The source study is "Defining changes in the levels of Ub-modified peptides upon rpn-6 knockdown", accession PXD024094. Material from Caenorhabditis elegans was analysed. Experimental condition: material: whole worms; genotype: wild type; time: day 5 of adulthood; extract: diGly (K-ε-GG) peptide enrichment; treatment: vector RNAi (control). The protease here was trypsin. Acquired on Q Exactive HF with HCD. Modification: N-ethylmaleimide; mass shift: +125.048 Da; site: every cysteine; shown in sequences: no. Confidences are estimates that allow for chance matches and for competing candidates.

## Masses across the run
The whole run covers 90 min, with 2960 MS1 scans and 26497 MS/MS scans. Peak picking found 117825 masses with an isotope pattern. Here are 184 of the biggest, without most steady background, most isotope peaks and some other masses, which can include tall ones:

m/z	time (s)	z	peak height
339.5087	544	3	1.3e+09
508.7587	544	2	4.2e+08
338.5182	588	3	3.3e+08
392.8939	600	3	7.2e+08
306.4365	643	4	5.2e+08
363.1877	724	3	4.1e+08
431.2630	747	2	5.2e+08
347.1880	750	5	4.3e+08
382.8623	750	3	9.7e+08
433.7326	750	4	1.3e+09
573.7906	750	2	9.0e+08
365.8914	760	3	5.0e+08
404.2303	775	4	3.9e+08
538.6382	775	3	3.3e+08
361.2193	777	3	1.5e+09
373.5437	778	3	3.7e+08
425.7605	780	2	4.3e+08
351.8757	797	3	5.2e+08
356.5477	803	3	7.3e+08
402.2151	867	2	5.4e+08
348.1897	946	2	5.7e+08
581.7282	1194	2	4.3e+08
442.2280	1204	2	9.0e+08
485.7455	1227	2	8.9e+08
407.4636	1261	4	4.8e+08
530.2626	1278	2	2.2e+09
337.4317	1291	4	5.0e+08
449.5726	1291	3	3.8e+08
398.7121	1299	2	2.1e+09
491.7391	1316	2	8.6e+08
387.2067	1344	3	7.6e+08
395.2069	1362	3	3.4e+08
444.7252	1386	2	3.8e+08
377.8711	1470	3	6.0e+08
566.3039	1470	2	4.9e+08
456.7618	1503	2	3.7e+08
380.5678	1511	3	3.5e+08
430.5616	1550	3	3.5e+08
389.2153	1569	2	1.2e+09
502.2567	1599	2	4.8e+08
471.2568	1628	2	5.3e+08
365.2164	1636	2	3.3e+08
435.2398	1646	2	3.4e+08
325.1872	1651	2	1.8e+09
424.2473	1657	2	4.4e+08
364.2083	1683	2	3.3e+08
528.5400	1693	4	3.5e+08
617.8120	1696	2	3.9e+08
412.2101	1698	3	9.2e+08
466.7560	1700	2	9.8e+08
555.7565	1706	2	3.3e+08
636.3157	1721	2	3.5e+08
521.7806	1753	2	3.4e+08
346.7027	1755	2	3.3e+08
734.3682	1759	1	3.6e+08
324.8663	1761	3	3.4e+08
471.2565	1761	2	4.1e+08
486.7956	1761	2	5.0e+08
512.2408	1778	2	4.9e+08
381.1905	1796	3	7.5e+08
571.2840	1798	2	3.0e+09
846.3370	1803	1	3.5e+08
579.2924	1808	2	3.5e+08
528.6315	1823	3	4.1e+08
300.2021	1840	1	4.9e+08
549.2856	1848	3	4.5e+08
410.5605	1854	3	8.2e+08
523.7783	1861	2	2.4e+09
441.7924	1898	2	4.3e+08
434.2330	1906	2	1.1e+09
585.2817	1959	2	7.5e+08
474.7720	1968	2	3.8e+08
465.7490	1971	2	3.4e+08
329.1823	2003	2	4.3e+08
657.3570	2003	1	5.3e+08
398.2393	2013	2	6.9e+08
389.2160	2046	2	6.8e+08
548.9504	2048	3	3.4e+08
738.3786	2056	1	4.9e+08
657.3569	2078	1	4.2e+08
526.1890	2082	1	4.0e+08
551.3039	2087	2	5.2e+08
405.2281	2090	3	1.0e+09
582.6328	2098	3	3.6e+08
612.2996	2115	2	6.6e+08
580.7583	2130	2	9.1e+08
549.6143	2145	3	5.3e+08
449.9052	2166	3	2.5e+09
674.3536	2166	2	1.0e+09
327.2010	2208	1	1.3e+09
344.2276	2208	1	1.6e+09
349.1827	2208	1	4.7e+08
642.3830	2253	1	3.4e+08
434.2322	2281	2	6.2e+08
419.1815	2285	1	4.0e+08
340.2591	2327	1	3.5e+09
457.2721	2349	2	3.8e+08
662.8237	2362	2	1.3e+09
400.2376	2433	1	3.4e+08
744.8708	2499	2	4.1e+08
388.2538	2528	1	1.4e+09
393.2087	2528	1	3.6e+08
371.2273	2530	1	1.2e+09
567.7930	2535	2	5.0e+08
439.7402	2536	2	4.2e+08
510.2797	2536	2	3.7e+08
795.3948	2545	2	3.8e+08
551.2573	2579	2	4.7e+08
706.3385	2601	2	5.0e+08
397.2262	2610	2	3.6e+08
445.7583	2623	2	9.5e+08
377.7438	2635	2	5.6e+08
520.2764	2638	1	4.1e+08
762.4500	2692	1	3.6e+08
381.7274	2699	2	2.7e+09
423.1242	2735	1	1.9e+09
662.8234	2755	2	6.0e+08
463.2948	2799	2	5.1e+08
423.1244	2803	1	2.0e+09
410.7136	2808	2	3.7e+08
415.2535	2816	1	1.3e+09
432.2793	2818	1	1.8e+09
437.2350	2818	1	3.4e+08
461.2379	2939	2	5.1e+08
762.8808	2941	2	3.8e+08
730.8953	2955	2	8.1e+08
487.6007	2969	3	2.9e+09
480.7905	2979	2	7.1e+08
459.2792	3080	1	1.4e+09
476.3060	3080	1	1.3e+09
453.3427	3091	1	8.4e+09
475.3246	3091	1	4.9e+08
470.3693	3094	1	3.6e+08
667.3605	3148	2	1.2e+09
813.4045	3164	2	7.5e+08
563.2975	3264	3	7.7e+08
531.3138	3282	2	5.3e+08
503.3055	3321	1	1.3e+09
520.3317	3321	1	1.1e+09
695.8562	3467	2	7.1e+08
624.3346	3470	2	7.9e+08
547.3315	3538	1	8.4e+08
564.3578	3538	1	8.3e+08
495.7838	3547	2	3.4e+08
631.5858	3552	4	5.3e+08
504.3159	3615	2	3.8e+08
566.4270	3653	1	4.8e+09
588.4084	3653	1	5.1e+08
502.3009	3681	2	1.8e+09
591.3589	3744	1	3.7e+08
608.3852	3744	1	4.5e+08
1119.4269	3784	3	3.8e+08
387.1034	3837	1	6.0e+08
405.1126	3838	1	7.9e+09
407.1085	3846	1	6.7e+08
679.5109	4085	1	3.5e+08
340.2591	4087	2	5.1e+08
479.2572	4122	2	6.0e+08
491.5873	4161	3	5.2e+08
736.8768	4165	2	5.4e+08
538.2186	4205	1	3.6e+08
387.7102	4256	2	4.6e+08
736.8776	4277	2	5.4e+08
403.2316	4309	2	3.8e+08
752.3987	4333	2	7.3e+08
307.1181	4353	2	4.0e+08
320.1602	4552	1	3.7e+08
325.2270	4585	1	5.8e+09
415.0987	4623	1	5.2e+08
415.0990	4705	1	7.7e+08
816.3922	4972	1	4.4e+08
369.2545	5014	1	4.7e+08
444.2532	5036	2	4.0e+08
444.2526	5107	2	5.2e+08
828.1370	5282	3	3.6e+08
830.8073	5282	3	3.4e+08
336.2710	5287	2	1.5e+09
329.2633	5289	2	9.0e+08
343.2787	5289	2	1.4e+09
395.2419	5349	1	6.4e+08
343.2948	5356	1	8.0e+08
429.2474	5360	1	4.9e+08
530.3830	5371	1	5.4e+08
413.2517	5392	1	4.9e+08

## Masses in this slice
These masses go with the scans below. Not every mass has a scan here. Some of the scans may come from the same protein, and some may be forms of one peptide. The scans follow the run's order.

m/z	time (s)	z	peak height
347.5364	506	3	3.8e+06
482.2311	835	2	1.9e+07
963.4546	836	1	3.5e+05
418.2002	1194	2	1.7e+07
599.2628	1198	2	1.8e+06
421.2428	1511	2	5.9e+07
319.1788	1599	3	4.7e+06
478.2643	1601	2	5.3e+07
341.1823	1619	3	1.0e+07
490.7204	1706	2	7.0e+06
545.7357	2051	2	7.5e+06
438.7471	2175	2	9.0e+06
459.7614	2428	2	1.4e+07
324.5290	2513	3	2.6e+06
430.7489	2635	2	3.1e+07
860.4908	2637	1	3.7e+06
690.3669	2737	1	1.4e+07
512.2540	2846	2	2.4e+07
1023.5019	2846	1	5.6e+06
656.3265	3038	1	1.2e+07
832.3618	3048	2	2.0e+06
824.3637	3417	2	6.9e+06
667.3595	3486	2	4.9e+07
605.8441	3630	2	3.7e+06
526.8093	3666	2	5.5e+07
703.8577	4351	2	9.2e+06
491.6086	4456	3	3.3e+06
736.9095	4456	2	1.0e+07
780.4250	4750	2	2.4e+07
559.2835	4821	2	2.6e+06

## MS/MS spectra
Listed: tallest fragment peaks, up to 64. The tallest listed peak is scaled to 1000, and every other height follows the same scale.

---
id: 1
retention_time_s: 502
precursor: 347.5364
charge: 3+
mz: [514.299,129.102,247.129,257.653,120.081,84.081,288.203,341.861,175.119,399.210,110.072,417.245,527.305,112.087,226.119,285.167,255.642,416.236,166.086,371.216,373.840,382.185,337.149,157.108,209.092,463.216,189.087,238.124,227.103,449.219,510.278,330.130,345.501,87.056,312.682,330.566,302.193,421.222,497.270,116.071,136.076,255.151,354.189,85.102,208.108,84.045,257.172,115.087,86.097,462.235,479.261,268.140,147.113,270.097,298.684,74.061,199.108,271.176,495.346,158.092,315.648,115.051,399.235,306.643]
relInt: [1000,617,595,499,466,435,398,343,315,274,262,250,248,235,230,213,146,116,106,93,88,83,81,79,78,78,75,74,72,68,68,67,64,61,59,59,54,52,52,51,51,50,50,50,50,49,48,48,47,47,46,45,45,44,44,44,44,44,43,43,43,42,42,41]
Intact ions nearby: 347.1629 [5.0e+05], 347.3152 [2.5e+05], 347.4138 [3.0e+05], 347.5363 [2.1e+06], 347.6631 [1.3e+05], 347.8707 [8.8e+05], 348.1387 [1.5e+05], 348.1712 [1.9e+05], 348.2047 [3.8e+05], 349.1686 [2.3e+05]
Potential peptides: {"RQNKPELR": "99%"}
From: Vitellogenin-5 (vit-5, P06125) (or a close relative)
Peaks accounted for: 84.045 = immonium E-H2O; 84.081 = immonium K-NH3; 86.097 = immonium L/I; 87.056 = immonium N; 112.087 = immonium R-NH3; 157.108 = y1-H2O; 158.092 = y1-NH3; 175.119 = y1; 199.108 = int. PE-CO; 209.092 = int. PE-H2O; 227.103 = int. PE; 255.151 = b4-H2O++; 255.642 = b4-NH3++; 257.172 = a2; 257.653 = y4++; 268.140 = b2-NH3; 271.176 = y2-NH3; 285.167 = b2; 288.203 = y2; 312.682 = b5++; 341.861 = p-NH3+++; 371.216 = a3; 382.185 = b3-NH3; 399.210 = b3; 399.235 = y3-H2O; 417.245 = y3; 497.270 = y4-NH3; 510.278 = b4-NH3; 514.299 = y4; 527.305 = b4

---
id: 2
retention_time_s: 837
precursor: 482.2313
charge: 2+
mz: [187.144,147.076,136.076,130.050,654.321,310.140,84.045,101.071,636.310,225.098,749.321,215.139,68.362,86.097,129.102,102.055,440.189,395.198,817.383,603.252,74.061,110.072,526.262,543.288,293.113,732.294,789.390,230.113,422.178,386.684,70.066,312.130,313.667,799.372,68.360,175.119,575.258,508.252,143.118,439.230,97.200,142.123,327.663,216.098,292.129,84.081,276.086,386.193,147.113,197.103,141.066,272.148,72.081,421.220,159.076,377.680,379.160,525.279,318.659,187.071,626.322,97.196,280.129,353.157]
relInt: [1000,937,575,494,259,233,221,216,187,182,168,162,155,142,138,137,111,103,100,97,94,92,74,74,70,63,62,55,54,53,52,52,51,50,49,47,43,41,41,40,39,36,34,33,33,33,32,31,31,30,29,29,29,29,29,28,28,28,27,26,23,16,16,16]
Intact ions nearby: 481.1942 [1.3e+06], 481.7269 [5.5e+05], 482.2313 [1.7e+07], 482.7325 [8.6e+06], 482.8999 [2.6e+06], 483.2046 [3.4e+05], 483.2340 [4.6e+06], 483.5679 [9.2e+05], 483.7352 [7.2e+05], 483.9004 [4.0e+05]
Potential peptides: {"TISHSQYQ": "98%"}
From: Vitellogenin-5 (vit-5, P06125) (or a close relative)
Peaks accounted for: 74.061 = a1; 84.045 = immonium Q-NH3; 86.097 = immonium L/I; 101.071 = immonium Q; 110.072 = immonium H; 130.050 = y1-NH3; 136.076 = immonium Y; 147.076 = y1; 187.144 = a2; 197.103 = int. SH-CO; 215.139 = b2; 216.098 = int. SQ; 225.098 = int. SH; 292.129 = y2-H2O; 293.113 = y2-NH3; 310.140 = y2; 312.130 = int. SHS; 318.659 = b6-H2O++; 327.663 = b6++; 353.157 = int. HSQ; 379.160 = int. SQY; 421.220 = b4-H2O; 439.230 = b4; 440.189 = int. SHSQ; 508.252 = b5-H2O; 526.262 = b5; 626.322 = a6; 636.310 = b6-H2O; 654.321 = b6; 732.294 = y6-NH3; 749.321 = y6; 789.390 = a7; 799.372 = b7-H2O; 817.383 = b7

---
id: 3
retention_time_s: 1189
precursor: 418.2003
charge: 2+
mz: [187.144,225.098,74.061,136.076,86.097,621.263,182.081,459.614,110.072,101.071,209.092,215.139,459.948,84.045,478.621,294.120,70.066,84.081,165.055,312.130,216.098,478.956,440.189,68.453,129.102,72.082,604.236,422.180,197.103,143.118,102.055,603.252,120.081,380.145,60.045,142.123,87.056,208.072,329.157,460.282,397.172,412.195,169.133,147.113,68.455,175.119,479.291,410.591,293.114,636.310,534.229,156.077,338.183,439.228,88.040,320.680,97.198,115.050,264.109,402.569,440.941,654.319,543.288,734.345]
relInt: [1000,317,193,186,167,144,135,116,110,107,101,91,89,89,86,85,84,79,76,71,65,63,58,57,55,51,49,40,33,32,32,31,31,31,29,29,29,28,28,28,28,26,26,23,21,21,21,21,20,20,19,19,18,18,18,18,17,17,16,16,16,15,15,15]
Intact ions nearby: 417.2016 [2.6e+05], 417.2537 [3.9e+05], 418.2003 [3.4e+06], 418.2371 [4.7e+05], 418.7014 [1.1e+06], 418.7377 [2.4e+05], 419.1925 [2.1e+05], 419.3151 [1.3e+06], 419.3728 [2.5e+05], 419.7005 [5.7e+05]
Against scan 2, the neutral mass is about 128.06 Da lighter. Recurring here: scan 2's b2, b4 and b6. Moved by the same mass: scan 2's y2 to 182.081 (y1 here), y6 to 621.263 (y5 here).
Potential peptides: {"TISHSQY": "99%"}
From: Vitellogenin-5 (vit-5, P06125) (or a close relative)
Peaks accounted for: 60.045 = immonium S; 74.061 = a1; 84.045 = immonium Q-NH3; 86.097 = immonium L/I; 101.071 = immonium Q; 110.072 = immonium H; 136.076 = immonium Y; 182.081 = y1; 187.144 = a2; 197.103 = int. SH-CO; 215.139 = b2; 216.098 = int. SQ; 225.098 = int. SH; 293.114 = y2-NH3; 294.120 = int. SHS-H2O; 312.130 = int. SHS; 338.183 = int. ISH; 380.145 = y3-NH3; 397.172 = y3; 439.228 = b4; 440.189 = int. SHSQ; 534.229 = y4; 603.252 = y5-H2O; 604.236 = y5-NH3; 621.263 = y5; 636.310 = b6-H2O; 654.319 = b6; 734.345 = y6

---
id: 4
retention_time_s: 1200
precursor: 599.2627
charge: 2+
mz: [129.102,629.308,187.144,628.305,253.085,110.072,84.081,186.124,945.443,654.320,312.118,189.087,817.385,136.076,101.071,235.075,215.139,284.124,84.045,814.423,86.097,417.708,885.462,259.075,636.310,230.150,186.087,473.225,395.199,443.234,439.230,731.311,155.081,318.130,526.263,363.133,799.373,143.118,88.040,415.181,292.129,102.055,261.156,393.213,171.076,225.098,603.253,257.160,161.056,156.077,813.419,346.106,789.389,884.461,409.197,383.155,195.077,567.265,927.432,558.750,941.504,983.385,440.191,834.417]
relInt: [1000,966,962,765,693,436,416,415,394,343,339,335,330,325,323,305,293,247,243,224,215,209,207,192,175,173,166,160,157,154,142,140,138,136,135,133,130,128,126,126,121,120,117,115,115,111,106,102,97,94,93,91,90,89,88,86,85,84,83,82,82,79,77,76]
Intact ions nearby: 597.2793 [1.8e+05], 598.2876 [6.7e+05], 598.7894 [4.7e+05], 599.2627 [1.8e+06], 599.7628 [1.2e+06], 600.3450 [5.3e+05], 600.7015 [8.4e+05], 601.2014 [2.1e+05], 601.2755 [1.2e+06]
Against scan 2, this peptide measures about 234.06 Da heavier. The peaks in common include that scan's b2, b4, b5, b6 and b7. Moved by the same mass: that scan's y6 to 983.385 (y8 here).
Potential peptides: {"TISHSQYQM(+15.99)S": "99%"}
From: Vitellogenin-5 (vit-5, P06125) (or a close relative)
Peaks accounted for: 84.045 = immonium Q-NH3; 86.097 = immonium L/I; 88.040 = y1-H2O; 101.071 = immonium Q; 110.072 = immonium H; 136.076 = immonium Y; 187.144 = a2; 189.087 = y2-CH4SO; 215.139 = b2; 235.075 = y2-H2O; 253.085 = y2; 363.133 = y3-H2O; 409.197 = b7++; 439.230 = b4; 440.191 = int. SHSQ; 473.225 = b8++; 526.263 = b5; 567.265 = p-CH4SO++; 636.310 = b6-H2O; 654.320 = b6; 789.389 = a7; 799.373 = b7-H2O; 817.385 = b7; 927.432 = b8-H2O; 945.443 = b8; 983.385 = y8

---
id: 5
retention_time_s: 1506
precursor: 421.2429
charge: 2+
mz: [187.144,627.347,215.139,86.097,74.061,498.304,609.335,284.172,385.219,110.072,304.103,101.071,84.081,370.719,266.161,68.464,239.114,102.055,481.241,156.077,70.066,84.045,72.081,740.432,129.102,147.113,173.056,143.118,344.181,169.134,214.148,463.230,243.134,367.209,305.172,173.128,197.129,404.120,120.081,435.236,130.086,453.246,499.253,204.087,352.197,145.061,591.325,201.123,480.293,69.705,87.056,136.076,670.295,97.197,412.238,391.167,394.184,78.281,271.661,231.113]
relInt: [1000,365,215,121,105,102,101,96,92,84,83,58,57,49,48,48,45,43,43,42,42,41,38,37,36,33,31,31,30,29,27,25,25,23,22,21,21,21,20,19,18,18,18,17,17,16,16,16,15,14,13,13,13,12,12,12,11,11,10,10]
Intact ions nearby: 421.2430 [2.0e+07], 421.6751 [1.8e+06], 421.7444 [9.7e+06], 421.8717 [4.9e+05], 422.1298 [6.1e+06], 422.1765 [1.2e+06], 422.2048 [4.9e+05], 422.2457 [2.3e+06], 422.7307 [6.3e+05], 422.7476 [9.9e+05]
Potential peptides: {"TLEITHK": "99%"}
From: Vitellogenin-5 (vit-5, P06125) (or a close relative)
Peaks accounted for: 74.061 = a1; 84.045 = immonium E-H2O; 84.081 = immonium K-NH3; 86.097 = immonium L/I; 102.055 = immonium E; 110.072 = immonium H; 129.102 = y1-H2O; 130.086 = y1-NH3; 147.113 = y1; 187.144 = a2; 197.129 = b2-H2O; 215.139 = b2; 239.114 = int. TH; 243.134 = int. LE; 266.161 = y2-H2O; 284.172 = y2; 305.172 = y5-H2O++; 344.181 = b3; 352.197 = int. ITH; 367.209 = y3-H2O; 370.719 = y6++; 385.219 = y3; 412.238 = p-H2O++; 480.293 = y4-H2O; 481.241 = int. EITH; 498.304 = y4; 609.335 = y5-H2O; 627.347 = y5; 740.432 = y6

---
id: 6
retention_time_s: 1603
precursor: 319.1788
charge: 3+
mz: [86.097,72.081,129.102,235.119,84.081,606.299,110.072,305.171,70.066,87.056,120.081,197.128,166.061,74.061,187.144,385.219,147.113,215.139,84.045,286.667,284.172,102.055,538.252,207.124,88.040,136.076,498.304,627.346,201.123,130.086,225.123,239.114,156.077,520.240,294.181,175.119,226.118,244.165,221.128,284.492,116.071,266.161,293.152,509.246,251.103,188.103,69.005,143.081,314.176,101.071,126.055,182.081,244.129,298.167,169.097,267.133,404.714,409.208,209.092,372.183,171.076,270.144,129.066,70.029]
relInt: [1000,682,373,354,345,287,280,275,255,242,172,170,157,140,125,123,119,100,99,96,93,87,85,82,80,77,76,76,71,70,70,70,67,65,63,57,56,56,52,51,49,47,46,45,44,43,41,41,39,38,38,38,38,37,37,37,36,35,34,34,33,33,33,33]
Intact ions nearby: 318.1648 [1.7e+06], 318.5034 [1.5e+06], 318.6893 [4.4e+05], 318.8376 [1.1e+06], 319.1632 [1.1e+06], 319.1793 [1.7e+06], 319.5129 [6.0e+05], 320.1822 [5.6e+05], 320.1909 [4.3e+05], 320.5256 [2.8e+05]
Compared with scan 5, the neutral mass is about 114.04 Da heavier. The peaks in common include that scan's y1, y2, y3, y4 and y5.
Potential peptides: {"NTLEITHK": "98%"}
From: Vitellogenin-5 (vit-5, P06125) (or a close relative)
Peaks accounted for: 74.061 = y1++; 84.045 = immonium E-H2O; 84.081 = immonium K-NH3; 86.097 = immonium L/I; 87.056 = a1; 102.055 = immonium E; 110.072 = immonium H; 129.102 = y1-H2O; 130.086 = y1-NH3; 147.113 = y1; 188.103 = a2; 266.161 = y2-H2O; 284.172 = y2; 305.171 = y5-H2O++; 314.176 = y5++; 385.219 = y3; 498.304 = y4; 627.346 = y5

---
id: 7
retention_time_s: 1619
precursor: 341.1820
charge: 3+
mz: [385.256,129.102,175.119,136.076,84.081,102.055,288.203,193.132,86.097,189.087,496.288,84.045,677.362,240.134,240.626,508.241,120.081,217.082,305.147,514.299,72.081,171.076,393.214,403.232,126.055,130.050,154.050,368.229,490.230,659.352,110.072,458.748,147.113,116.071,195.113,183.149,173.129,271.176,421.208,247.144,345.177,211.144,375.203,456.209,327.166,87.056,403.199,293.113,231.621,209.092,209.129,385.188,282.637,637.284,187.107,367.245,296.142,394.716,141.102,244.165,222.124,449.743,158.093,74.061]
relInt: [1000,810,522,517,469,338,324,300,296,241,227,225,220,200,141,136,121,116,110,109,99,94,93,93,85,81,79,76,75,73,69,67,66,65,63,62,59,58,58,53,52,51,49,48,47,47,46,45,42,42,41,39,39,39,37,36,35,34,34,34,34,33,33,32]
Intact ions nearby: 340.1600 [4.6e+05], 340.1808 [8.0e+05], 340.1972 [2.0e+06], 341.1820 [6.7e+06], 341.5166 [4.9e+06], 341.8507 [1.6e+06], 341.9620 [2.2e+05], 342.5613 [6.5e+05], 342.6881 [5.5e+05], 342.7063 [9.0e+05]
Potential peptides: {"SEKYEPLR": "99%"}
From: Vitellogenin-5 (vit-5, P06125) (or a close relative)
Peaks accounted for: 84.045 = immonium E-H2O; 84.081 = immonium K-NH3; 86.097 = immonium L/I; 102.055 = immonium E; 136.076 = immonium Y; 158.093 = y1-NH3; 175.119 = y1; 183.149 = int. PL-CO; 189.087 = a2; 193.132 = y3++; 211.144 = int. PL; 217.082 = b2; 271.176 = y2-NH3; 288.203 = y2; 293.113 = int. YE; 327.166 = b3-H2O; 345.177 = b3; 367.245 = y3-H2O; 368.229 = y3-NH3; 385.256 = y3; 394.716 = y6-NH3++; 403.199 = int. EKY-H2O; 403.232 = y6++; 421.208 = int. EKY; 458.748 = y7-H2O++; 490.230 = b4-H2O; 496.288 = y4-H2O; 508.241 = b4; 514.299 = y4; 637.284 = b5; 659.352 = y5-H2O; 677.362 = y5

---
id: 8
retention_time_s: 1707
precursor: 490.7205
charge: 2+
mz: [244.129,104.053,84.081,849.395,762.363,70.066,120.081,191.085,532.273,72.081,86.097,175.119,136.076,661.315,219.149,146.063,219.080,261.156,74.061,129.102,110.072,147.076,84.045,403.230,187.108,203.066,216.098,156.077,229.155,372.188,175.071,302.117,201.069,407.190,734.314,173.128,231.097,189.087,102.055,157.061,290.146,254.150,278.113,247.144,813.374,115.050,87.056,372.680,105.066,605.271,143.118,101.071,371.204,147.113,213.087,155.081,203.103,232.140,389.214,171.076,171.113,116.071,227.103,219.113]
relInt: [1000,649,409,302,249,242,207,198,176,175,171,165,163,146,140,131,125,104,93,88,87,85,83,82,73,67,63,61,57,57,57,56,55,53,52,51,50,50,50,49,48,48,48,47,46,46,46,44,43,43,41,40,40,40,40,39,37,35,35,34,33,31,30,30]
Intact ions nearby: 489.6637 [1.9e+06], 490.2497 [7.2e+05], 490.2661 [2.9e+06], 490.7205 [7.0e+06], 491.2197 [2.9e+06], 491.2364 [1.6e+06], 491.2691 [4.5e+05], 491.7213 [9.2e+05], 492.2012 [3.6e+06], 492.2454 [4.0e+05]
Potential peptides: {"MSTEEIDR": "99%"}
From: Vitellogenin-5 (vit-5, P06125) (or a close relative)
Peaks accounted for: 74.061 = immonium T; 84.045 = immonium E-H2O; 86.097 = immonium L/I; 102.055 = immonium E; 104.053 = immonium M; 175.119 = y1; 191.085 = a2; 201.069 = b2-H2O; 219.080 = b2; 290.146 = y2; 302.117 = b3-H2O; 372.680 = y6-H2O++; 403.230 = y3; 532.273 = y4; 661.315 = y5; 762.363 = y6; 849.395 = y7

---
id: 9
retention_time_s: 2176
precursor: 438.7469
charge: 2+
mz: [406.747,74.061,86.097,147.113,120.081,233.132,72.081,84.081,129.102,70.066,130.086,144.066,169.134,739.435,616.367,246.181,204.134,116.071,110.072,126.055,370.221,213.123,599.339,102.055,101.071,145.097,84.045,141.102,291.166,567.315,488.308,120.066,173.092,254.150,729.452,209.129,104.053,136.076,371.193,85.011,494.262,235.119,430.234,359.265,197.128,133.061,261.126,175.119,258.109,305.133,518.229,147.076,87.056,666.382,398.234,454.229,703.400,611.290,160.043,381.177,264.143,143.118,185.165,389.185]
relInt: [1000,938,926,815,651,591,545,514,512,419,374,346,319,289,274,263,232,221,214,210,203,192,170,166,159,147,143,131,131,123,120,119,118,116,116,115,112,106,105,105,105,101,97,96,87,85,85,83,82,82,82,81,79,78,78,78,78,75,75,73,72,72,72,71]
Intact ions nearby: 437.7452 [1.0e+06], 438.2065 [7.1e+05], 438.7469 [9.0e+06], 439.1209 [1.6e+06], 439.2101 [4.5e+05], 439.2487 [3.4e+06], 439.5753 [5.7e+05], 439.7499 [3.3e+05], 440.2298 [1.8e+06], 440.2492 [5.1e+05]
Potential peptides: {"M(+15.99)LQEIVK": "99%"}
From: Vitellogenin-5 (vit-5, P06125) (or a close relative)
Peaks accounted for: 72.081 = immonium V; 84.045 = immonium E-H2O; 84.081 = immonium K-NH3; 86.097 = immonium L/I; 101.071 = immonium Q; 102.055 = immonium E; 104.053 = immonium M; 129.102 = y1-H2O; 130.086 = y1-NH3; 147.113 = y1; 197.128 = b2-CH4SO; 233.132 = a2; 246.181 = y2; 261.126 = b2; 359.265 = y3; 371.193 = int. LQE; 389.185 = b3; 406.747 = p-CH4SO++; 430.234 = p-NH3++; 454.229 = b4-CH4SO; 488.308 = y4; 518.229 = b4; 567.315 = b5-CH4SO; 599.339 = y5-NH3; 616.367 = y5; 666.382 = b6-CH4SO; 729.452 = y6

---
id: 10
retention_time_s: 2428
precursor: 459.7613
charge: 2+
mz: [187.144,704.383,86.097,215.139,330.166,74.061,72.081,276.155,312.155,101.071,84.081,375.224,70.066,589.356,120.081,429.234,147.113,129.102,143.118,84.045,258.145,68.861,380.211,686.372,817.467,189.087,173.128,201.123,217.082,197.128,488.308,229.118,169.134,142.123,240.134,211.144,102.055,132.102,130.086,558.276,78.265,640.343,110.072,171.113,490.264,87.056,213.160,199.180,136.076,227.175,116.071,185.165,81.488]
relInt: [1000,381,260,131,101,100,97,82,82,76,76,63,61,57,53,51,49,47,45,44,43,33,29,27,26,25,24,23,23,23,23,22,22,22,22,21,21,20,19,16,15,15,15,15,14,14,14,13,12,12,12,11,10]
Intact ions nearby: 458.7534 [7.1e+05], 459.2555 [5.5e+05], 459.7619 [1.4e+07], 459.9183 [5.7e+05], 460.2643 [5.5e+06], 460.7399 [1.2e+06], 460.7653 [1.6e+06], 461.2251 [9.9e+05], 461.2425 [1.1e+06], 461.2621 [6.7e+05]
Potential peptides: {"TIDTLVEK": "99%"}
From: Vitellogenin-5 (vit-5, P06125)
Peaks accounted for: 72.081 = immonium V; 74.061 = a1; 84.045 = immonium E-H2O; 84.081 = immonium K-NH3; 86.097 = immonium L/I; 102.055 = immonium E; 129.102 = y1-H2O; 130.086 = y1-NH3; 147.113 = y1; 185.165 = int. LV-CO; 187.144 = a2; 189.087 = int. DT-CO; 197.128 = b2-H2O; 201.123 = int. ID-CO; 213.160 = int. LV; 215.139 = b2; 217.082 = int. DT; 229.118 = int. ID; 258.145 = y2-H2O; 276.155 = y2; 312.155 = b3-H2O; 330.166 = b3; 375.224 = y3; 429.234 = int. DTLV; 488.308 = y4; 589.356 = y5; 686.372 = y6-H2O; 704.383 = y6; 817.467 = y7

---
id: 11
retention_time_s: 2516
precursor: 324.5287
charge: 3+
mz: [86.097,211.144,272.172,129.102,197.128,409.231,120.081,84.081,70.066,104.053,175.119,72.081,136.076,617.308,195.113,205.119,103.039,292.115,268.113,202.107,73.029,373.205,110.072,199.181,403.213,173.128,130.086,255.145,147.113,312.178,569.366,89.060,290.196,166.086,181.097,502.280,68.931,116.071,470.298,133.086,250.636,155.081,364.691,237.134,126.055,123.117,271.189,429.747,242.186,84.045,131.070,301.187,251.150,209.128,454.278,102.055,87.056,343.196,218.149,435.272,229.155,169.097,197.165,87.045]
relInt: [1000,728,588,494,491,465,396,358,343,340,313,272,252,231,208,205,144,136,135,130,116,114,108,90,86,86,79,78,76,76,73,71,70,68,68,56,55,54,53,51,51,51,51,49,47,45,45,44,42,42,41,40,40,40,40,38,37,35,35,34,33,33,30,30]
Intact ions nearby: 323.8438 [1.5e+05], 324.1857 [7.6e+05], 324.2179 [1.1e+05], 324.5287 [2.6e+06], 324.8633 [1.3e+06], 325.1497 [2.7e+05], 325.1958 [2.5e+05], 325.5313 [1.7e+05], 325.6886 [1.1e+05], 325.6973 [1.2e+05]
Potential peptides: {"LLKDVMPR": "99%"}
From: Vitellogenin-5 (vit-5, P06125) (or a close relative)
Peaks accounted for: 70.066 = immonium P; 72.081 = immonium V; 84.081 = immonium K-NH3; 86.097 = immonium L/I; 104.053 = immonium M; 175.119 = y1; 199.181 = a2; 202.107 = y3++; 255.145 = y2-NH3; 272.172 = y2; 343.196 = int. KDV; 364.691 = y6-NH3++; 373.205 = y6++; 403.213 = y3; 429.747 = y7++; 470.298 = b4; 502.280 = y4; 569.366 = b5; 617.308 = y5

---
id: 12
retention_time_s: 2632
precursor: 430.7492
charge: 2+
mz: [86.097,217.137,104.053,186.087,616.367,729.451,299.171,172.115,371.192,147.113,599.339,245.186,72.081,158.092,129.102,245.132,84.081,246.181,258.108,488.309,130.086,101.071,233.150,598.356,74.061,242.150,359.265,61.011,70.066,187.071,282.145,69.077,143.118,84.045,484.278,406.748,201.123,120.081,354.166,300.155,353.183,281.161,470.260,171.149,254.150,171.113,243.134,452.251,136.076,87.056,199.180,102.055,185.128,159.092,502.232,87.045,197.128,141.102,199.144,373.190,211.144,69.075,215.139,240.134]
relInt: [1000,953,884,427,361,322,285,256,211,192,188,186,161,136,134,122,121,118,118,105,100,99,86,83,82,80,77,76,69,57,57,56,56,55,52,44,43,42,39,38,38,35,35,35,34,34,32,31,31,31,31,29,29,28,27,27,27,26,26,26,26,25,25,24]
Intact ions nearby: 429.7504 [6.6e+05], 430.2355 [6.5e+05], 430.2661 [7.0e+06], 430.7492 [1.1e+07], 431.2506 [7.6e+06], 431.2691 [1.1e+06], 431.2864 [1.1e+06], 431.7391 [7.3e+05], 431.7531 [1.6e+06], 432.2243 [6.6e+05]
Relative to scan 9, the neutral mass is about 16.00 Da lighter. Recurring here: scan 9's y1, y2, y3, y4, y5 and y6. Shifted by that mass: scan 9's b2 to 245.132, b3 to 373.190, b4 to 502.232.
Potential peptides: {"MLQEIVK": "99%"}
From: Vitellogenin-5 (vit-5, P06125) (or a close relative)
Peaks accounted for: 72.081 = immonium V; 84.045 = immonium E-H2O; 84.081 = immonium K-NH3; 86.097 = immonium L/I; 101.071 = immonium Q; 102.055 = immonium E; 104.053 = immonium M; 129.102 = y1-H2O; 130.086 = y1-NH3; 147.113 = y1; 215.139 = int. EI-CO; 217.137 = a2; 242.150 = int. LQ; 243.134 = int. EI; 245.132 = b2; 246.181 = y2; 258.108 = int. QE; 353.183 = int. LQE-H2O; 359.265 = y3; 371.192 = int. LQE; 373.190 = b3; 470.260 = int. QEIV; 484.278 = int. LQEI; 488.309 = y4; 502.232 = b4; 598.356 = y5-H2O; 599.339 = y5-NH3; 616.367 = y5; 729.451 = y6

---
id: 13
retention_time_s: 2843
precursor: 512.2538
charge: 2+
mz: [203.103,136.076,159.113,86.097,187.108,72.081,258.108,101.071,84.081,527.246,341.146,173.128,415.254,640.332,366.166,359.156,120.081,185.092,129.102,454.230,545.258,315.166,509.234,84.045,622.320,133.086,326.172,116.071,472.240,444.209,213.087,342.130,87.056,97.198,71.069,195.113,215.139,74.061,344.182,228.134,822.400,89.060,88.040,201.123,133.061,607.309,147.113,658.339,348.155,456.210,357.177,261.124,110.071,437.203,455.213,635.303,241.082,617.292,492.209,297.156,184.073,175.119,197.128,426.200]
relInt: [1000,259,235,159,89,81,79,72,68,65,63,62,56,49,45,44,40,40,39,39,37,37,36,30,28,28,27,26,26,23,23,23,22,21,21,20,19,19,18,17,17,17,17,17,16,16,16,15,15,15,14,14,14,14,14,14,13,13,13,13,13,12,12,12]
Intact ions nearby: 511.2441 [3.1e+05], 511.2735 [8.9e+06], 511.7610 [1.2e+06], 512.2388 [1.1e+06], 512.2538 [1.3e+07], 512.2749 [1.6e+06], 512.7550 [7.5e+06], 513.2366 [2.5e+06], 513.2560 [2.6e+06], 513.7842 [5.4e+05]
Potential peptides: {"SVQETLYPS": "99%"}
From: Vitellogenin-5 (vit-5, P06125) (or a close relative)
Peaks accounted for: 72.081 = immonium V; 74.061 = immonium T; 84.045 = immonium E-H2O; 86.097 = immonium L/I; 88.040 = y1-H2O; 101.071 = immonium Q; 136.076 = immonium Y; 159.113 = a2; 185.092 = y2-H2O; 187.108 = b2; 197.128 = int. TL-H2O; 203.103 = y2; 215.139 = int. TL; 228.134 = int. VQ; 258.108 = int. QE; 261.124 = int. YP; 297.156 = b3-H2O; 315.166 = b3; 326.172 = int. ETL-H2O; 341.146 = int. QET-H2O; 344.182 = int. ETL; 348.155 = y3-H2O; 357.177 = int. VQE; 359.156 = int. QET; 366.166 = y3; 426.200 = b4-H2O; 444.209 = b4; 472.240 = int. QETL; 527.246 = b5-H2O; 545.258 = b5; 640.332 = b6-H2O; 658.339 = b6

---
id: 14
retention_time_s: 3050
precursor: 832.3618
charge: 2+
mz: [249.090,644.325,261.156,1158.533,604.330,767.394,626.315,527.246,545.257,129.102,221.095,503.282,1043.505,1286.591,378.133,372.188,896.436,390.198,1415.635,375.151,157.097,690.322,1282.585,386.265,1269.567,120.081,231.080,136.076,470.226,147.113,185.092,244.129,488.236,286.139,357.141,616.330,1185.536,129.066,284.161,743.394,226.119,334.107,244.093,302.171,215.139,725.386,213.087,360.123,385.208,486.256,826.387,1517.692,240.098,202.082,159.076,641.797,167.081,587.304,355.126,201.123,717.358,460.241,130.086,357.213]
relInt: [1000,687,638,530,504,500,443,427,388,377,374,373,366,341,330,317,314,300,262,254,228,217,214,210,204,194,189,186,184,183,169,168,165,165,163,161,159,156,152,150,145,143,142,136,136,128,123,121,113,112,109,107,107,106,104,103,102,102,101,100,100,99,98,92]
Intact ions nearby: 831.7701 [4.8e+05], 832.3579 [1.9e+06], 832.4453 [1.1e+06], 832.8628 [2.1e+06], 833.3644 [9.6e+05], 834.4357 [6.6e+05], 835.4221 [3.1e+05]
Potential peptides: {"M(+15.99)TEQDFEYTLENK": "99%"}
From: Vitellogenin-5 (vit-5, P06125)
Peaks accounted for: 120.081 = immonium F; 129.102 = y1-H2O; 130.086 = y1-NH3; 136.076 = immonium Y; 147.113 = y1; 185.092 = b2-CH4SO; 215.139 = int. TL; 221.095 = a2; 231.080 = b2-H2O; 244.093 = int. QD; 244.129 = y2-NH3; 249.090 = b2; 261.156 = y2; 360.123 = b3-H2O; 372.188 = y3-H2O; 378.133 = b3; 390.198 = y3; 486.256 = y4-NH3; 503.282 = y4; 587.304 = y5-NH3; 604.330 = y5; 767.394 = y6; 896.436 = y7; 1043.505 = y8; 1158.533 = y9; 1269.567 = y10-NH3; 1286.591 = y10; 1415.635 = y11

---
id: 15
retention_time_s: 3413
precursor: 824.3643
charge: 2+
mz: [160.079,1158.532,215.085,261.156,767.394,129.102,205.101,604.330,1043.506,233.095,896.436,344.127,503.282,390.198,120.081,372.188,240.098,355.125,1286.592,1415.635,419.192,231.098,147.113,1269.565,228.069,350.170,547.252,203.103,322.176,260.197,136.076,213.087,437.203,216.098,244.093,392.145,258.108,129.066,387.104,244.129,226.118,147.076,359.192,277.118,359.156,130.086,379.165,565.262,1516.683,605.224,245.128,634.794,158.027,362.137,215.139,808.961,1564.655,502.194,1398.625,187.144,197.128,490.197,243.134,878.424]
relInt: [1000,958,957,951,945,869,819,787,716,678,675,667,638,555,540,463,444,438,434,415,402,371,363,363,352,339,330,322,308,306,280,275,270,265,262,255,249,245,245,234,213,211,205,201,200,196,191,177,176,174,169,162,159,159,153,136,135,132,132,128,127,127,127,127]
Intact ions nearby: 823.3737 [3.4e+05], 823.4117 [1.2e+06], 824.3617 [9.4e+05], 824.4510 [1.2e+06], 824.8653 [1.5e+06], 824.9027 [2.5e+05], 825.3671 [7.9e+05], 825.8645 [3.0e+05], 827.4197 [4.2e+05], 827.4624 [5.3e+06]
Against scan 14, the neutral mass is about 16.00 Da lighter. The peaks in common include scan 14's y4, y5, y6, y7, y8, y9, y10 and y11. Shifted by that mass: scan 14's b2 to 233.095, b3 to 362.137.
Potential peptides: {"MTEQDFEYTLENK": "99%"}
From: Vitellogenin-5 (vit-5, P06125)
Peaks accounted for: 120.081 = immonium F; 129.102 = y1-H2O; 130.086 = y1-NH3; 136.076 = immonium Y; 147.113 = y1; 187.144 = int. TL-CO; 197.128 = int. TL-H2O; 203.103 = int. TE-CO; 205.101 = a2; 213.087 = int. TE-H2O; 215.085 = b2-H2O; 215.139 = int. TL; 216.098 = int. QD-CO; 231.098 = int. TE; 233.095 = b2; 240.098 = int. EQ-H2O; 243.134 = int. LE; 244.093 = int. QD; 244.129 = y2-NH3; 258.108 = int. EQ; 261.156 = y2; 277.118 = int. FE; 344.127 = b3-H2O; 359.156 = int. TEQ; 362.137 = b3; 372.188 = y3-H2O; 390.198 = y3; 392.145 = int. DFE; 490.197 = b4; 503.282 = y4; 604.330 = y5; 605.224 = b5; 634.794 = y10-H2O++; 767.394 = y6; 878.424 = y7-H2O; 896.436 = y7; 1043.506 = y8; 1158.532 = y9; 1269.565 = y10-NH3; 1286.592 = y10; 1415.635 = y11; 1516.683 = y12

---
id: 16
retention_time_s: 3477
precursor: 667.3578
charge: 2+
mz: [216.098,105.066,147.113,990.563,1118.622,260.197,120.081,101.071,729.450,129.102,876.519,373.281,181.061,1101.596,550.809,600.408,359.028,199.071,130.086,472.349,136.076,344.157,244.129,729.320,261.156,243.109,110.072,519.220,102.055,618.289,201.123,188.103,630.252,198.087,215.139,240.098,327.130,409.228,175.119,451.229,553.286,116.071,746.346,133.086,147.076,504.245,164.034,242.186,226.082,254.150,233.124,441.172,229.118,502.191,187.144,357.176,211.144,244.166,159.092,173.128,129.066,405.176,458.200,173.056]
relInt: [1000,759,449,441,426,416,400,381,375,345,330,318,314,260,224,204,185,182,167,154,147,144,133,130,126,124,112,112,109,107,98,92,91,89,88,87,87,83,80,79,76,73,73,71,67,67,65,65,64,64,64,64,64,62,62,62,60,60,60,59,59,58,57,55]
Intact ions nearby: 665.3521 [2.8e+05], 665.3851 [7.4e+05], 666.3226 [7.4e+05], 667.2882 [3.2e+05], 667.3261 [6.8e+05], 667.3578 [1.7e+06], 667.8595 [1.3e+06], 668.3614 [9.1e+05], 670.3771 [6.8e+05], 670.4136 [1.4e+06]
Potential peptides: {"SQQNFEQVILK": "99%"}
From: Vitellogenin-5 (vit-5, P06125) (or a close relative)
Peaks accounted for: 101.071 = immonium Q; 102.055 = immonium E; 120.081 = immonium F; 129.102 = y1-H2O; 130.086 = y1-NH3; 147.113 = y1; 188.103 = a2; 198.087 = b2-H2O; 199.071 = b2-NH3; 216.098 = b2; 242.186 = y2-H2O; 243.109 = int. QN; 260.197 = y2; 327.130 = b3-NH3; 344.157 = b3; 357.176 = int. EQV; 373.281 = y3; 405.176 = int. FEQ; 441.172 = b4-NH3; 458.200 = b4; 472.349 = y4; 504.245 = int. FEQV; 519.220 = int. QNFE; 550.809 = y9-H2O++; 600.408 = y5; 729.450 = y6; 876.519 = y7; 990.563 = y8; 1101.596 = y9-NH3; 1118.622 = y9

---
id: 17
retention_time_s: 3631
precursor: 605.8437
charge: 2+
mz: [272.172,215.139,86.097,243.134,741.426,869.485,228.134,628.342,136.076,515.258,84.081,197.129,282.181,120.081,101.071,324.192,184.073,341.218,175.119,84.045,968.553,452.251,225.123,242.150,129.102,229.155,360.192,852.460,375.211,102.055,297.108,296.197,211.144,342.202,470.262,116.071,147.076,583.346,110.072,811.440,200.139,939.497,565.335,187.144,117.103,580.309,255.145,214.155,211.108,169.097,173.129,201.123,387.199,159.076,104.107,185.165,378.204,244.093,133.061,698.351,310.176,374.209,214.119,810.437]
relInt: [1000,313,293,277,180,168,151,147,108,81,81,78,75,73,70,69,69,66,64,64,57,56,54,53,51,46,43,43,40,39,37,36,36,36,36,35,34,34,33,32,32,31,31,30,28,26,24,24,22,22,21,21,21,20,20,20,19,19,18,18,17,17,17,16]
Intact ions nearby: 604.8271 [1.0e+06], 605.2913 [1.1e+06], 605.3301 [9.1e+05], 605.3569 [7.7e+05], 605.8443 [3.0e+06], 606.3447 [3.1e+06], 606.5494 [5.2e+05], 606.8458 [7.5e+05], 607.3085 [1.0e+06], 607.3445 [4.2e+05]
Potential peptides: {"ELVQLIQDPR": "50%", "ELVQIIQDPR": "50%"}
The sequence fits with Ile and with Leu.
From: Vitellogenin-5 (vit-5, P06125) (or a close relative)
Peaks accounted for, assuming the first: 84.045 = immonium E-H2O; 86.097 = immonium L/I; 101.071 = immonium Q; 102.055 = a1; 175.119 = y1; 200.139 = int. VQ-CO; 214.155 = int. QL-CO; 215.139 = a2; 225.123 = b2-H2O; 228.134 = int. VQ; 242.150 = int. QL; 243.134 = b2; 244.093 = int. QD; 255.145 = y2-NH3; 272.172 = y2; 324.192 = b3-H2O; 341.218 = int. LVQ; 342.202 = b3; 387.199 = y3; 452.251 = b4-H2O; 470.262 = b4; 515.258 = y4; 565.335 = b5-H2O; 583.346 = b5; 628.342 = y5; 741.426 = y6; 852.460 = y7-NH3; 869.485 = y7; 968.553 = y8

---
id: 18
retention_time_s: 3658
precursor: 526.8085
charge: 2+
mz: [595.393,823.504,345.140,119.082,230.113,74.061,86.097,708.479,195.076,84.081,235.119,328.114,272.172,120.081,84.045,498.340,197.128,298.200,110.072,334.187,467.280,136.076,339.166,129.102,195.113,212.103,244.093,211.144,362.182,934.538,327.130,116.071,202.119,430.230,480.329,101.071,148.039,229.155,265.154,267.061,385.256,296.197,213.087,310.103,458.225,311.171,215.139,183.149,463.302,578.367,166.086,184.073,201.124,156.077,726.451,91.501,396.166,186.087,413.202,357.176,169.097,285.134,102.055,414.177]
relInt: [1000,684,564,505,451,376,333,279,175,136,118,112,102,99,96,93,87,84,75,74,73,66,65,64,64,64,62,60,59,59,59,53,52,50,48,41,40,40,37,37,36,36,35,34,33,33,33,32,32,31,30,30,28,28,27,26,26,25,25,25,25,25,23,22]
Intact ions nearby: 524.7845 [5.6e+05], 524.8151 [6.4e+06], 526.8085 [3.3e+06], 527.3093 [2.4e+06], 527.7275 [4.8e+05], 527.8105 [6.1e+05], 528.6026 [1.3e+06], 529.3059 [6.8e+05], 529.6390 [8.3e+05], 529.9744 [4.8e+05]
Potential peptides: {"TQDLPLIRP": "99%"}
From: Vitellogenin-5 (vit-5, P06125) (or a close relative)
Peaks accounted for: 74.061 = a1; 84.045 = immonium Q-NH3; 86.097 = immonium L/I; 101.071 = immonium Q; 116.071 = y1; 183.149 = int. LP-CO; 202.119 = a2; 211.144 = int. LP; 212.103 = b2-H2O; 213.087 = b2-NH3; 230.113 = b2; 244.093 = int. QD; 272.172 = y2; 298.200 = y5++; 327.130 = b3-H2O; 328.114 = b3-NH3; 345.140 = b3; 357.176 = int. QDL; 385.256 = y3; 430.230 = a4; 458.225 = b4; 467.280 = y8-H2O++; 480.329 = y4-H2O; 498.340 = y4; 578.367 = y5-NH3; 595.393 = y5; 708.479 = y6; 823.504 = y7; 934.538 = y8-NH3

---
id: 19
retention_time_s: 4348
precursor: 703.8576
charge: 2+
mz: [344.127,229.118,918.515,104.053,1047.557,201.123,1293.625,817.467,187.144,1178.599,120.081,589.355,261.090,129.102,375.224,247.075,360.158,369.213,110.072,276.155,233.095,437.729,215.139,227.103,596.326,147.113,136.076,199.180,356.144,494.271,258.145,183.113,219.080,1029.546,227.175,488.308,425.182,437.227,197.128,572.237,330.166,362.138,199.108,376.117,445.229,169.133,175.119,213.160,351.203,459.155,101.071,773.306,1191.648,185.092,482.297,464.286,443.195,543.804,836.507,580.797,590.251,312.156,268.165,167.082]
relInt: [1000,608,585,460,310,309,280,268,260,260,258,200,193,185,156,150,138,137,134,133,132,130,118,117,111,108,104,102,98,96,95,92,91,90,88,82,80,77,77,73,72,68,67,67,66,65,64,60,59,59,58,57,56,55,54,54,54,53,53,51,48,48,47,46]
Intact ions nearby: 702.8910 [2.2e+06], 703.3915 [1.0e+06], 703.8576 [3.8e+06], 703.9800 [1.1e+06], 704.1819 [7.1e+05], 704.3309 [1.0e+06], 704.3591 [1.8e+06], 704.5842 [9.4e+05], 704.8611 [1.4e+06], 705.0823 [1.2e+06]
Compared with scan 10, the neutral mass is about 488.19 Da heavier. Shared peaks include that scan's y1, y2, y3, y4, y5 and y7.
Potential peptides: {"IDMETIDTLVEK": "99%"}
From: Vitellogenin-5 (vit-5, P06125)
Peaks accounted for: 104.053 = immonium M; 129.102 = y1-H2O; 147.113 = y1; 187.144 = int. TI-CO; 197.128 = int. TI-H2O; 201.123 = a2; 213.160 = int. LV; 215.139 = int. TI; 219.080 = int. DM-CO; 229.118 = b2; 233.095 = int. ME-CO; 247.075 = int. DM; 258.145 = y2-H2O; 261.090 = int. ME; 276.155 = y2; 312.156 = int. TID-H2O; 330.166 = int. TID; 344.127 = int. MET-H2O; 360.158 = b3; 362.138 = int. MET; 375.224 = y3; 376.117 = int. DME; 488.308 = y4; 572.237 = b5-H2O; 580.797 = y10-H2O++; 589.355 = y5; 590.251 = b5; 817.467 = y7; 918.515 = y8; 1029.546 = y9-H2O; 1047.557 = y9; 1178.599 = y10; 1293.625 = y11

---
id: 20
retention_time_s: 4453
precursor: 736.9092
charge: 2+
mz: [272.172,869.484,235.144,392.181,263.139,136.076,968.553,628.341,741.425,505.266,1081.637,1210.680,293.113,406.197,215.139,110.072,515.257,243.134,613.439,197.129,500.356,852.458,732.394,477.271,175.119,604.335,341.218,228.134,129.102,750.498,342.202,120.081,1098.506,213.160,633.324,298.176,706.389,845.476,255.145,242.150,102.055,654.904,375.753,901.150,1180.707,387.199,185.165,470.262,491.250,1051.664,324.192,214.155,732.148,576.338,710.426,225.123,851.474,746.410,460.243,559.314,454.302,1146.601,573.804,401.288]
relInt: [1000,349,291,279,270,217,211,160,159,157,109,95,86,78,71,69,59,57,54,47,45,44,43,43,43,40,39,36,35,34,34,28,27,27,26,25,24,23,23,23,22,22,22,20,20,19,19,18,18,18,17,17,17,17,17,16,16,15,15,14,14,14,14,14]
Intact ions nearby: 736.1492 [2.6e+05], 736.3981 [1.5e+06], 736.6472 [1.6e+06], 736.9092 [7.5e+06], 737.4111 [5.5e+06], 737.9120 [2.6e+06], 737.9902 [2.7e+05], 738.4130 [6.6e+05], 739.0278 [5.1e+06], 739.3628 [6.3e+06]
Potential peptides: {"VYELVQLIQDPR": "50%", "VYELVQIIQDPR": "50%"}
The sequence fits with Ile and with Leu.
From: Vitellogenin-5 (vit-5, P06125) (or a close relative)
Peaks accounted for, assuming the first: 102.055 = immonium E; 136.076 = immonium Y; 175.119 = y1; 185.165 = int. LV-CO; 213.160 = int. LV; 214.155 = int. QL-CO; 215.139 = int. EL-CO; 225.123 = int. EL-H2O; 228.134 = int. VQ; 235.144 = a2; 242.150 = int. QL; 243.134 = int. EL; 255.145 = y2-NH3; 263.139 = b2; 272.172 = y2; 293.113 = int. YE; 324.192 = int. ELV-H2O; 341.218 = int. LVQ; 342.202 = int. ELV; 387.199 = y3; 392.181 = b3; 406.197 = int. YEL; 454.302 = int. LVQL; 470.262 = int. ELVQ; 477.271 = a4; 505.266 = b4; 515.257 = y4; 576.338 = a5; 604.335 = b5; 628.341 = y5; 732.394 = b6; 741.425 = y6; 845.476 = b7; 851.474 = y7-H2O; 852.458 = y7-NH3; 869.484 = y7; 968.553 = y8; 1081.637 = y9; 1210.680 = y10

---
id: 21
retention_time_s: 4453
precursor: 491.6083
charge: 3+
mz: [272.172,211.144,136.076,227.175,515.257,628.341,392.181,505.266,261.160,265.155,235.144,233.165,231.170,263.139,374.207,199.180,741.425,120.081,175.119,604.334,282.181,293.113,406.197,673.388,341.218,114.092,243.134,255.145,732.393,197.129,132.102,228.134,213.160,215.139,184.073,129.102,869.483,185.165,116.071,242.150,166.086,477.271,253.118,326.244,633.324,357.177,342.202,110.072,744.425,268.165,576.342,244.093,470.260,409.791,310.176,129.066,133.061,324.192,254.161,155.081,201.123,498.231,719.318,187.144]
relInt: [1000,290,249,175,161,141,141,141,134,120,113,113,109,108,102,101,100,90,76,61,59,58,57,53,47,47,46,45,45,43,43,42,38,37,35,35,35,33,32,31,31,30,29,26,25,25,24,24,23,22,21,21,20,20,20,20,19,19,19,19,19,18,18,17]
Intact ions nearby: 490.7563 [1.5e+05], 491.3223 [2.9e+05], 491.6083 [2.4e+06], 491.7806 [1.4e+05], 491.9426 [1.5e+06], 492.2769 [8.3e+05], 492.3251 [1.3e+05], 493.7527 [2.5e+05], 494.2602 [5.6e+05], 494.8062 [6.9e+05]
Potential peptides: {"VYELVQLIQDPR": "50%", "VYELVQIIQDPR": "50%"}
The sequence fits with Ile and with Leu.
From: Vitellogenin-5 (vit-5, P06125) (or a close relative)
Peaks accounted for, assuming the first: 136.076 = immonium Y; 175.119 = y1; 185.165 = int. LV-CO; 199.180 = int. LI-CO; 213.160 = int. LV; 215.139 = int. EL-CO; 227.175 = int. LI; 228.134 = int. VQ; 235.144 = a2; 242.150 = int. QL; 243.134 = int. EL; 244.093 = int. QD; 254.161 = y2-H2O; 255.145 = y2-NH3; 263.139 = b2; 272.172 = y2; 293.113 = int. YE; 324.192 = int. ELV-H2O; 341.218 = int. LVQ; 342.202 = int. ELV; 357.177 = int. IQD; 392.181 = b3; 406.197 = int. YEL; 470.260 = int. ELVQ; 477.271 = a4; 498.231 = y4-NH3; 505.266 = b4; 515.257 = y4; 576.342 = a5; 604.334 = b5; 628.341 = y5; 732.393 = b6; 741.425 = y6; 869.483 = y7

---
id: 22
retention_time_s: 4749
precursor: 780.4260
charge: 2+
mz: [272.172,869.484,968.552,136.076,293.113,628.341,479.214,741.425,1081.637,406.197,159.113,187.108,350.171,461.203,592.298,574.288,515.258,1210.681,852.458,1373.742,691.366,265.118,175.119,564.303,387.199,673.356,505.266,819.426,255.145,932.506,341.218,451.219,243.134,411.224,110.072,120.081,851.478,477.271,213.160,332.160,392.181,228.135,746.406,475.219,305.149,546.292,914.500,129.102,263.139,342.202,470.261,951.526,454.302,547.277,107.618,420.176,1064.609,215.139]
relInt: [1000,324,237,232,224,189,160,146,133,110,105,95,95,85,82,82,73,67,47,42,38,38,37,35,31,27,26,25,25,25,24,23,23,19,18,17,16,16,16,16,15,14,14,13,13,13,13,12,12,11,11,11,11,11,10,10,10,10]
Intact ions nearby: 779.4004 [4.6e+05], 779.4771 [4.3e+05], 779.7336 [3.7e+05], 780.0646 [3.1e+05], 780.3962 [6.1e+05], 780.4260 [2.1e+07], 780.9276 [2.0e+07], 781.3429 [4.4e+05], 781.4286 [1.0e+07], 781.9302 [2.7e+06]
Potential peptides: {"SVYELVQLIQDPR": "50%", "SVYELVQIIQDPR": "50%"}
The sequence fits with Ile and with Leu.
From: Vitellogenin-5 (vit-5, P06125) (or a close relative)
Peaks accounted for, assuming the first: 136.076 = immonium Y; 159.113 = a2; 175.119 = y1; 187.108 = b2; 213.160 = int. LV; 215.139 = int. EL-CO; 228.135 = int. VQ; 243.134 = int. EL; 255.145 = y2-NH3; 263.139 = int. VY; 265.118 = int. YE-CO; 272.172 = y2; 293.113 = int. YE; 332.160 = b3-H2O; 341.218 = int. LVQ; 342.202 = int. ELV; 350.171 = b3; 387.199 = y3; 392.181 = int. VYE; 406.197 = int. YEL; 451.219 = a4; 454.302 = int. LVQL; 461.203 = b4-H2O; 470.261 = int. ELVQ; 479.214 = b4; 505.266 = int. VYEL; 515.258 = y4; 564.303 = a5; 574.288 = b5-H2O; 592.298 = b5; 628.341 = y5; 673.356 = b6-H2O; 691.366 = b6; 741.425 = y6; 819.426 = b7; 851.478 = y7-H2O; 852.458 = y7-NH3; 869.484 = y7; 914.500 = b8-H2O; 932.506 = b8; 951.526 = y8-NH3; 968.552 = y8; 1064.609 = y9-NH3; 1081.637 = y9; 1210.681 = y10; 1373.742 = y11

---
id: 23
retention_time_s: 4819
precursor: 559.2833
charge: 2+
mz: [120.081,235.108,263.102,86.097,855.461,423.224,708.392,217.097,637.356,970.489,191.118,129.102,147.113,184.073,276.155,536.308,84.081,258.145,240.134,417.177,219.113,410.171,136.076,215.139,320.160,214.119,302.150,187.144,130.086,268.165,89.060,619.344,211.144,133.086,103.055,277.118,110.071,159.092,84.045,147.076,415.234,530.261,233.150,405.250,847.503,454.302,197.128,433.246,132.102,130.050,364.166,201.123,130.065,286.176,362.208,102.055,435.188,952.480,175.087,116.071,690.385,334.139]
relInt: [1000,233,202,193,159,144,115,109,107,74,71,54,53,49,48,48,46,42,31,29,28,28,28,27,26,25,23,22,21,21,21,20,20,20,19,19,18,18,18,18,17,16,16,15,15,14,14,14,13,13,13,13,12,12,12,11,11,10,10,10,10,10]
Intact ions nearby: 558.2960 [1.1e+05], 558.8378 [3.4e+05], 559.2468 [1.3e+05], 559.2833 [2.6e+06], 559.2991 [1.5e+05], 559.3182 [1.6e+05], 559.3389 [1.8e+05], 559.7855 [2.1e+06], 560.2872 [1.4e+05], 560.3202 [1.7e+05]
Potential peptides: {"FDFATIFEK": "99%"}
From: Vitellogenin-5 (vit-5, P06125) (or a close relative)
Peaks accounted for: 84.045 = immonium E-H2O; 84.081 = immonium K-NH3; 86.097 = immonium L/I; 102.055 = immonium E; 120.081 = immonium F; 129.102 = y1-H2O; 130.086 = y1-NH3; 147.113 = y1; 187.144 = int. TI-CO; 191.118 = int. FA-CO; 197.128 = int. TI-H2O; 215.139 = int. TI; 219.113 = int. FA; 235.108 = a2; 258.145 = y2-H2O; 263.102 = b2; 268.165 = int. ATI-H2O; 276.155 = y2; 277.118 = int. FE; 286.176 = int. ATI; 302.150 = int. FAT-H2O; 320.160 = int. FAT; 334.139 = int. DFA; 362.208 = int. TIF; 410.171 = b3; 423.224 = y3; 433.246 = int. FATI; 435.188 = int. DFAT; 536.308 = y4; 619.344 = y5-H2O; 637.356 = y5; 690.385 = y6-H2O; 708.392 = y6; 855.461 = y7; 952.480 = y8-H2O; 970.489 = y8

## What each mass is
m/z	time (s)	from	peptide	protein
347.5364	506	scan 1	RQNKPELR	vit-5 (or a close relative)
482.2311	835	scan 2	TISHSQYQ	vit-5 (or a close relative)
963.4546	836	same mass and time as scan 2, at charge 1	TISHSQYQ	vit-5 (or a close relative)
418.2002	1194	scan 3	TISHSQY	vit-5 (or a close relative)
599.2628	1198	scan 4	TISHSQYQM(+15.99)S	vit-5 (or a close relative)
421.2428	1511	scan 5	TLEITHK	vit-5 (or a close relative)
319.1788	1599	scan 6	NTLEITHK	vit-5 (or a close relative)
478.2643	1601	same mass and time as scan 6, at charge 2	NTLEITHK	vit-5 (or a close relative)
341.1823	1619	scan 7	SEKYEPLR	vit-5 (or a close relative)
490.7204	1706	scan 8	MSTEEIDR	vit-5 (or a close relative)
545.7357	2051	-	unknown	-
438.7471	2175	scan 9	M(+15.99)LQEIVK	vit-5 (or a close relative)
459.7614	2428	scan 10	TIDTLVEK	vit-5
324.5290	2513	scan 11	LLKDVMPR	vit-5 (or a close relative)
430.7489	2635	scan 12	MLQEIVK	vit-5 (or a close relative)
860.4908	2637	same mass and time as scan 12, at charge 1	MLQEIVK	vit-5 (or a close relative)
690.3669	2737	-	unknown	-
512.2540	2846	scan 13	SVQETLYPS	vit-5 (or a close relative)
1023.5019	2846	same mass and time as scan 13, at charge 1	SVQETLYPS	vit-5 (or a close relative)
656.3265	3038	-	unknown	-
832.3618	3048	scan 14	M(+15.99)TEQDFEYTLENK	vit-5
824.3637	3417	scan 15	MTEQDFEYTLENK	vit-5
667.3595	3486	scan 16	SQQNFEQVILK	vit-5 (or a close relative)
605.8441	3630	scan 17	ELVQLIQDPR (I or L uncertain)	vit-5 (or a close relative)
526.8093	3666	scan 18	TQDLPLIRP	vit-5 (or a close relative)
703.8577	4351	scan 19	IDMETIDTLVEK	vit-5
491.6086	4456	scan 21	VYELVQLIQDPR (I or L uncertain)	vit-5 (or a close relative)
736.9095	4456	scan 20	VYELVQLIQDPR (I or L uncertain)	vit-5 (or a close relative)
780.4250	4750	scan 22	SVYELVQLIQDPR (I or L uncertain)	vit-5 (or a close relative)
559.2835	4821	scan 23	FDFATIFEK	vit-5 (or a close relative)

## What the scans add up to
- Scans 1, 2, 3, 4, 5, 6, 7, 8, 9, 10, 11, 12, 13, 14, 15, 16, 17, 18, 19, 20, 21, 22 and 23: 20 peptides of Vitellogenin-5 (vit-5, P06125). These scans cover residues 424-432, 448-455, 473-481, 522-534, 549-556, 569-576, 669-677, 707-717, 743-749, 783-794, 916-923, 961-976 and 1002-1014 of its 1603 residues. 17 of the peptides could also come from a close relative.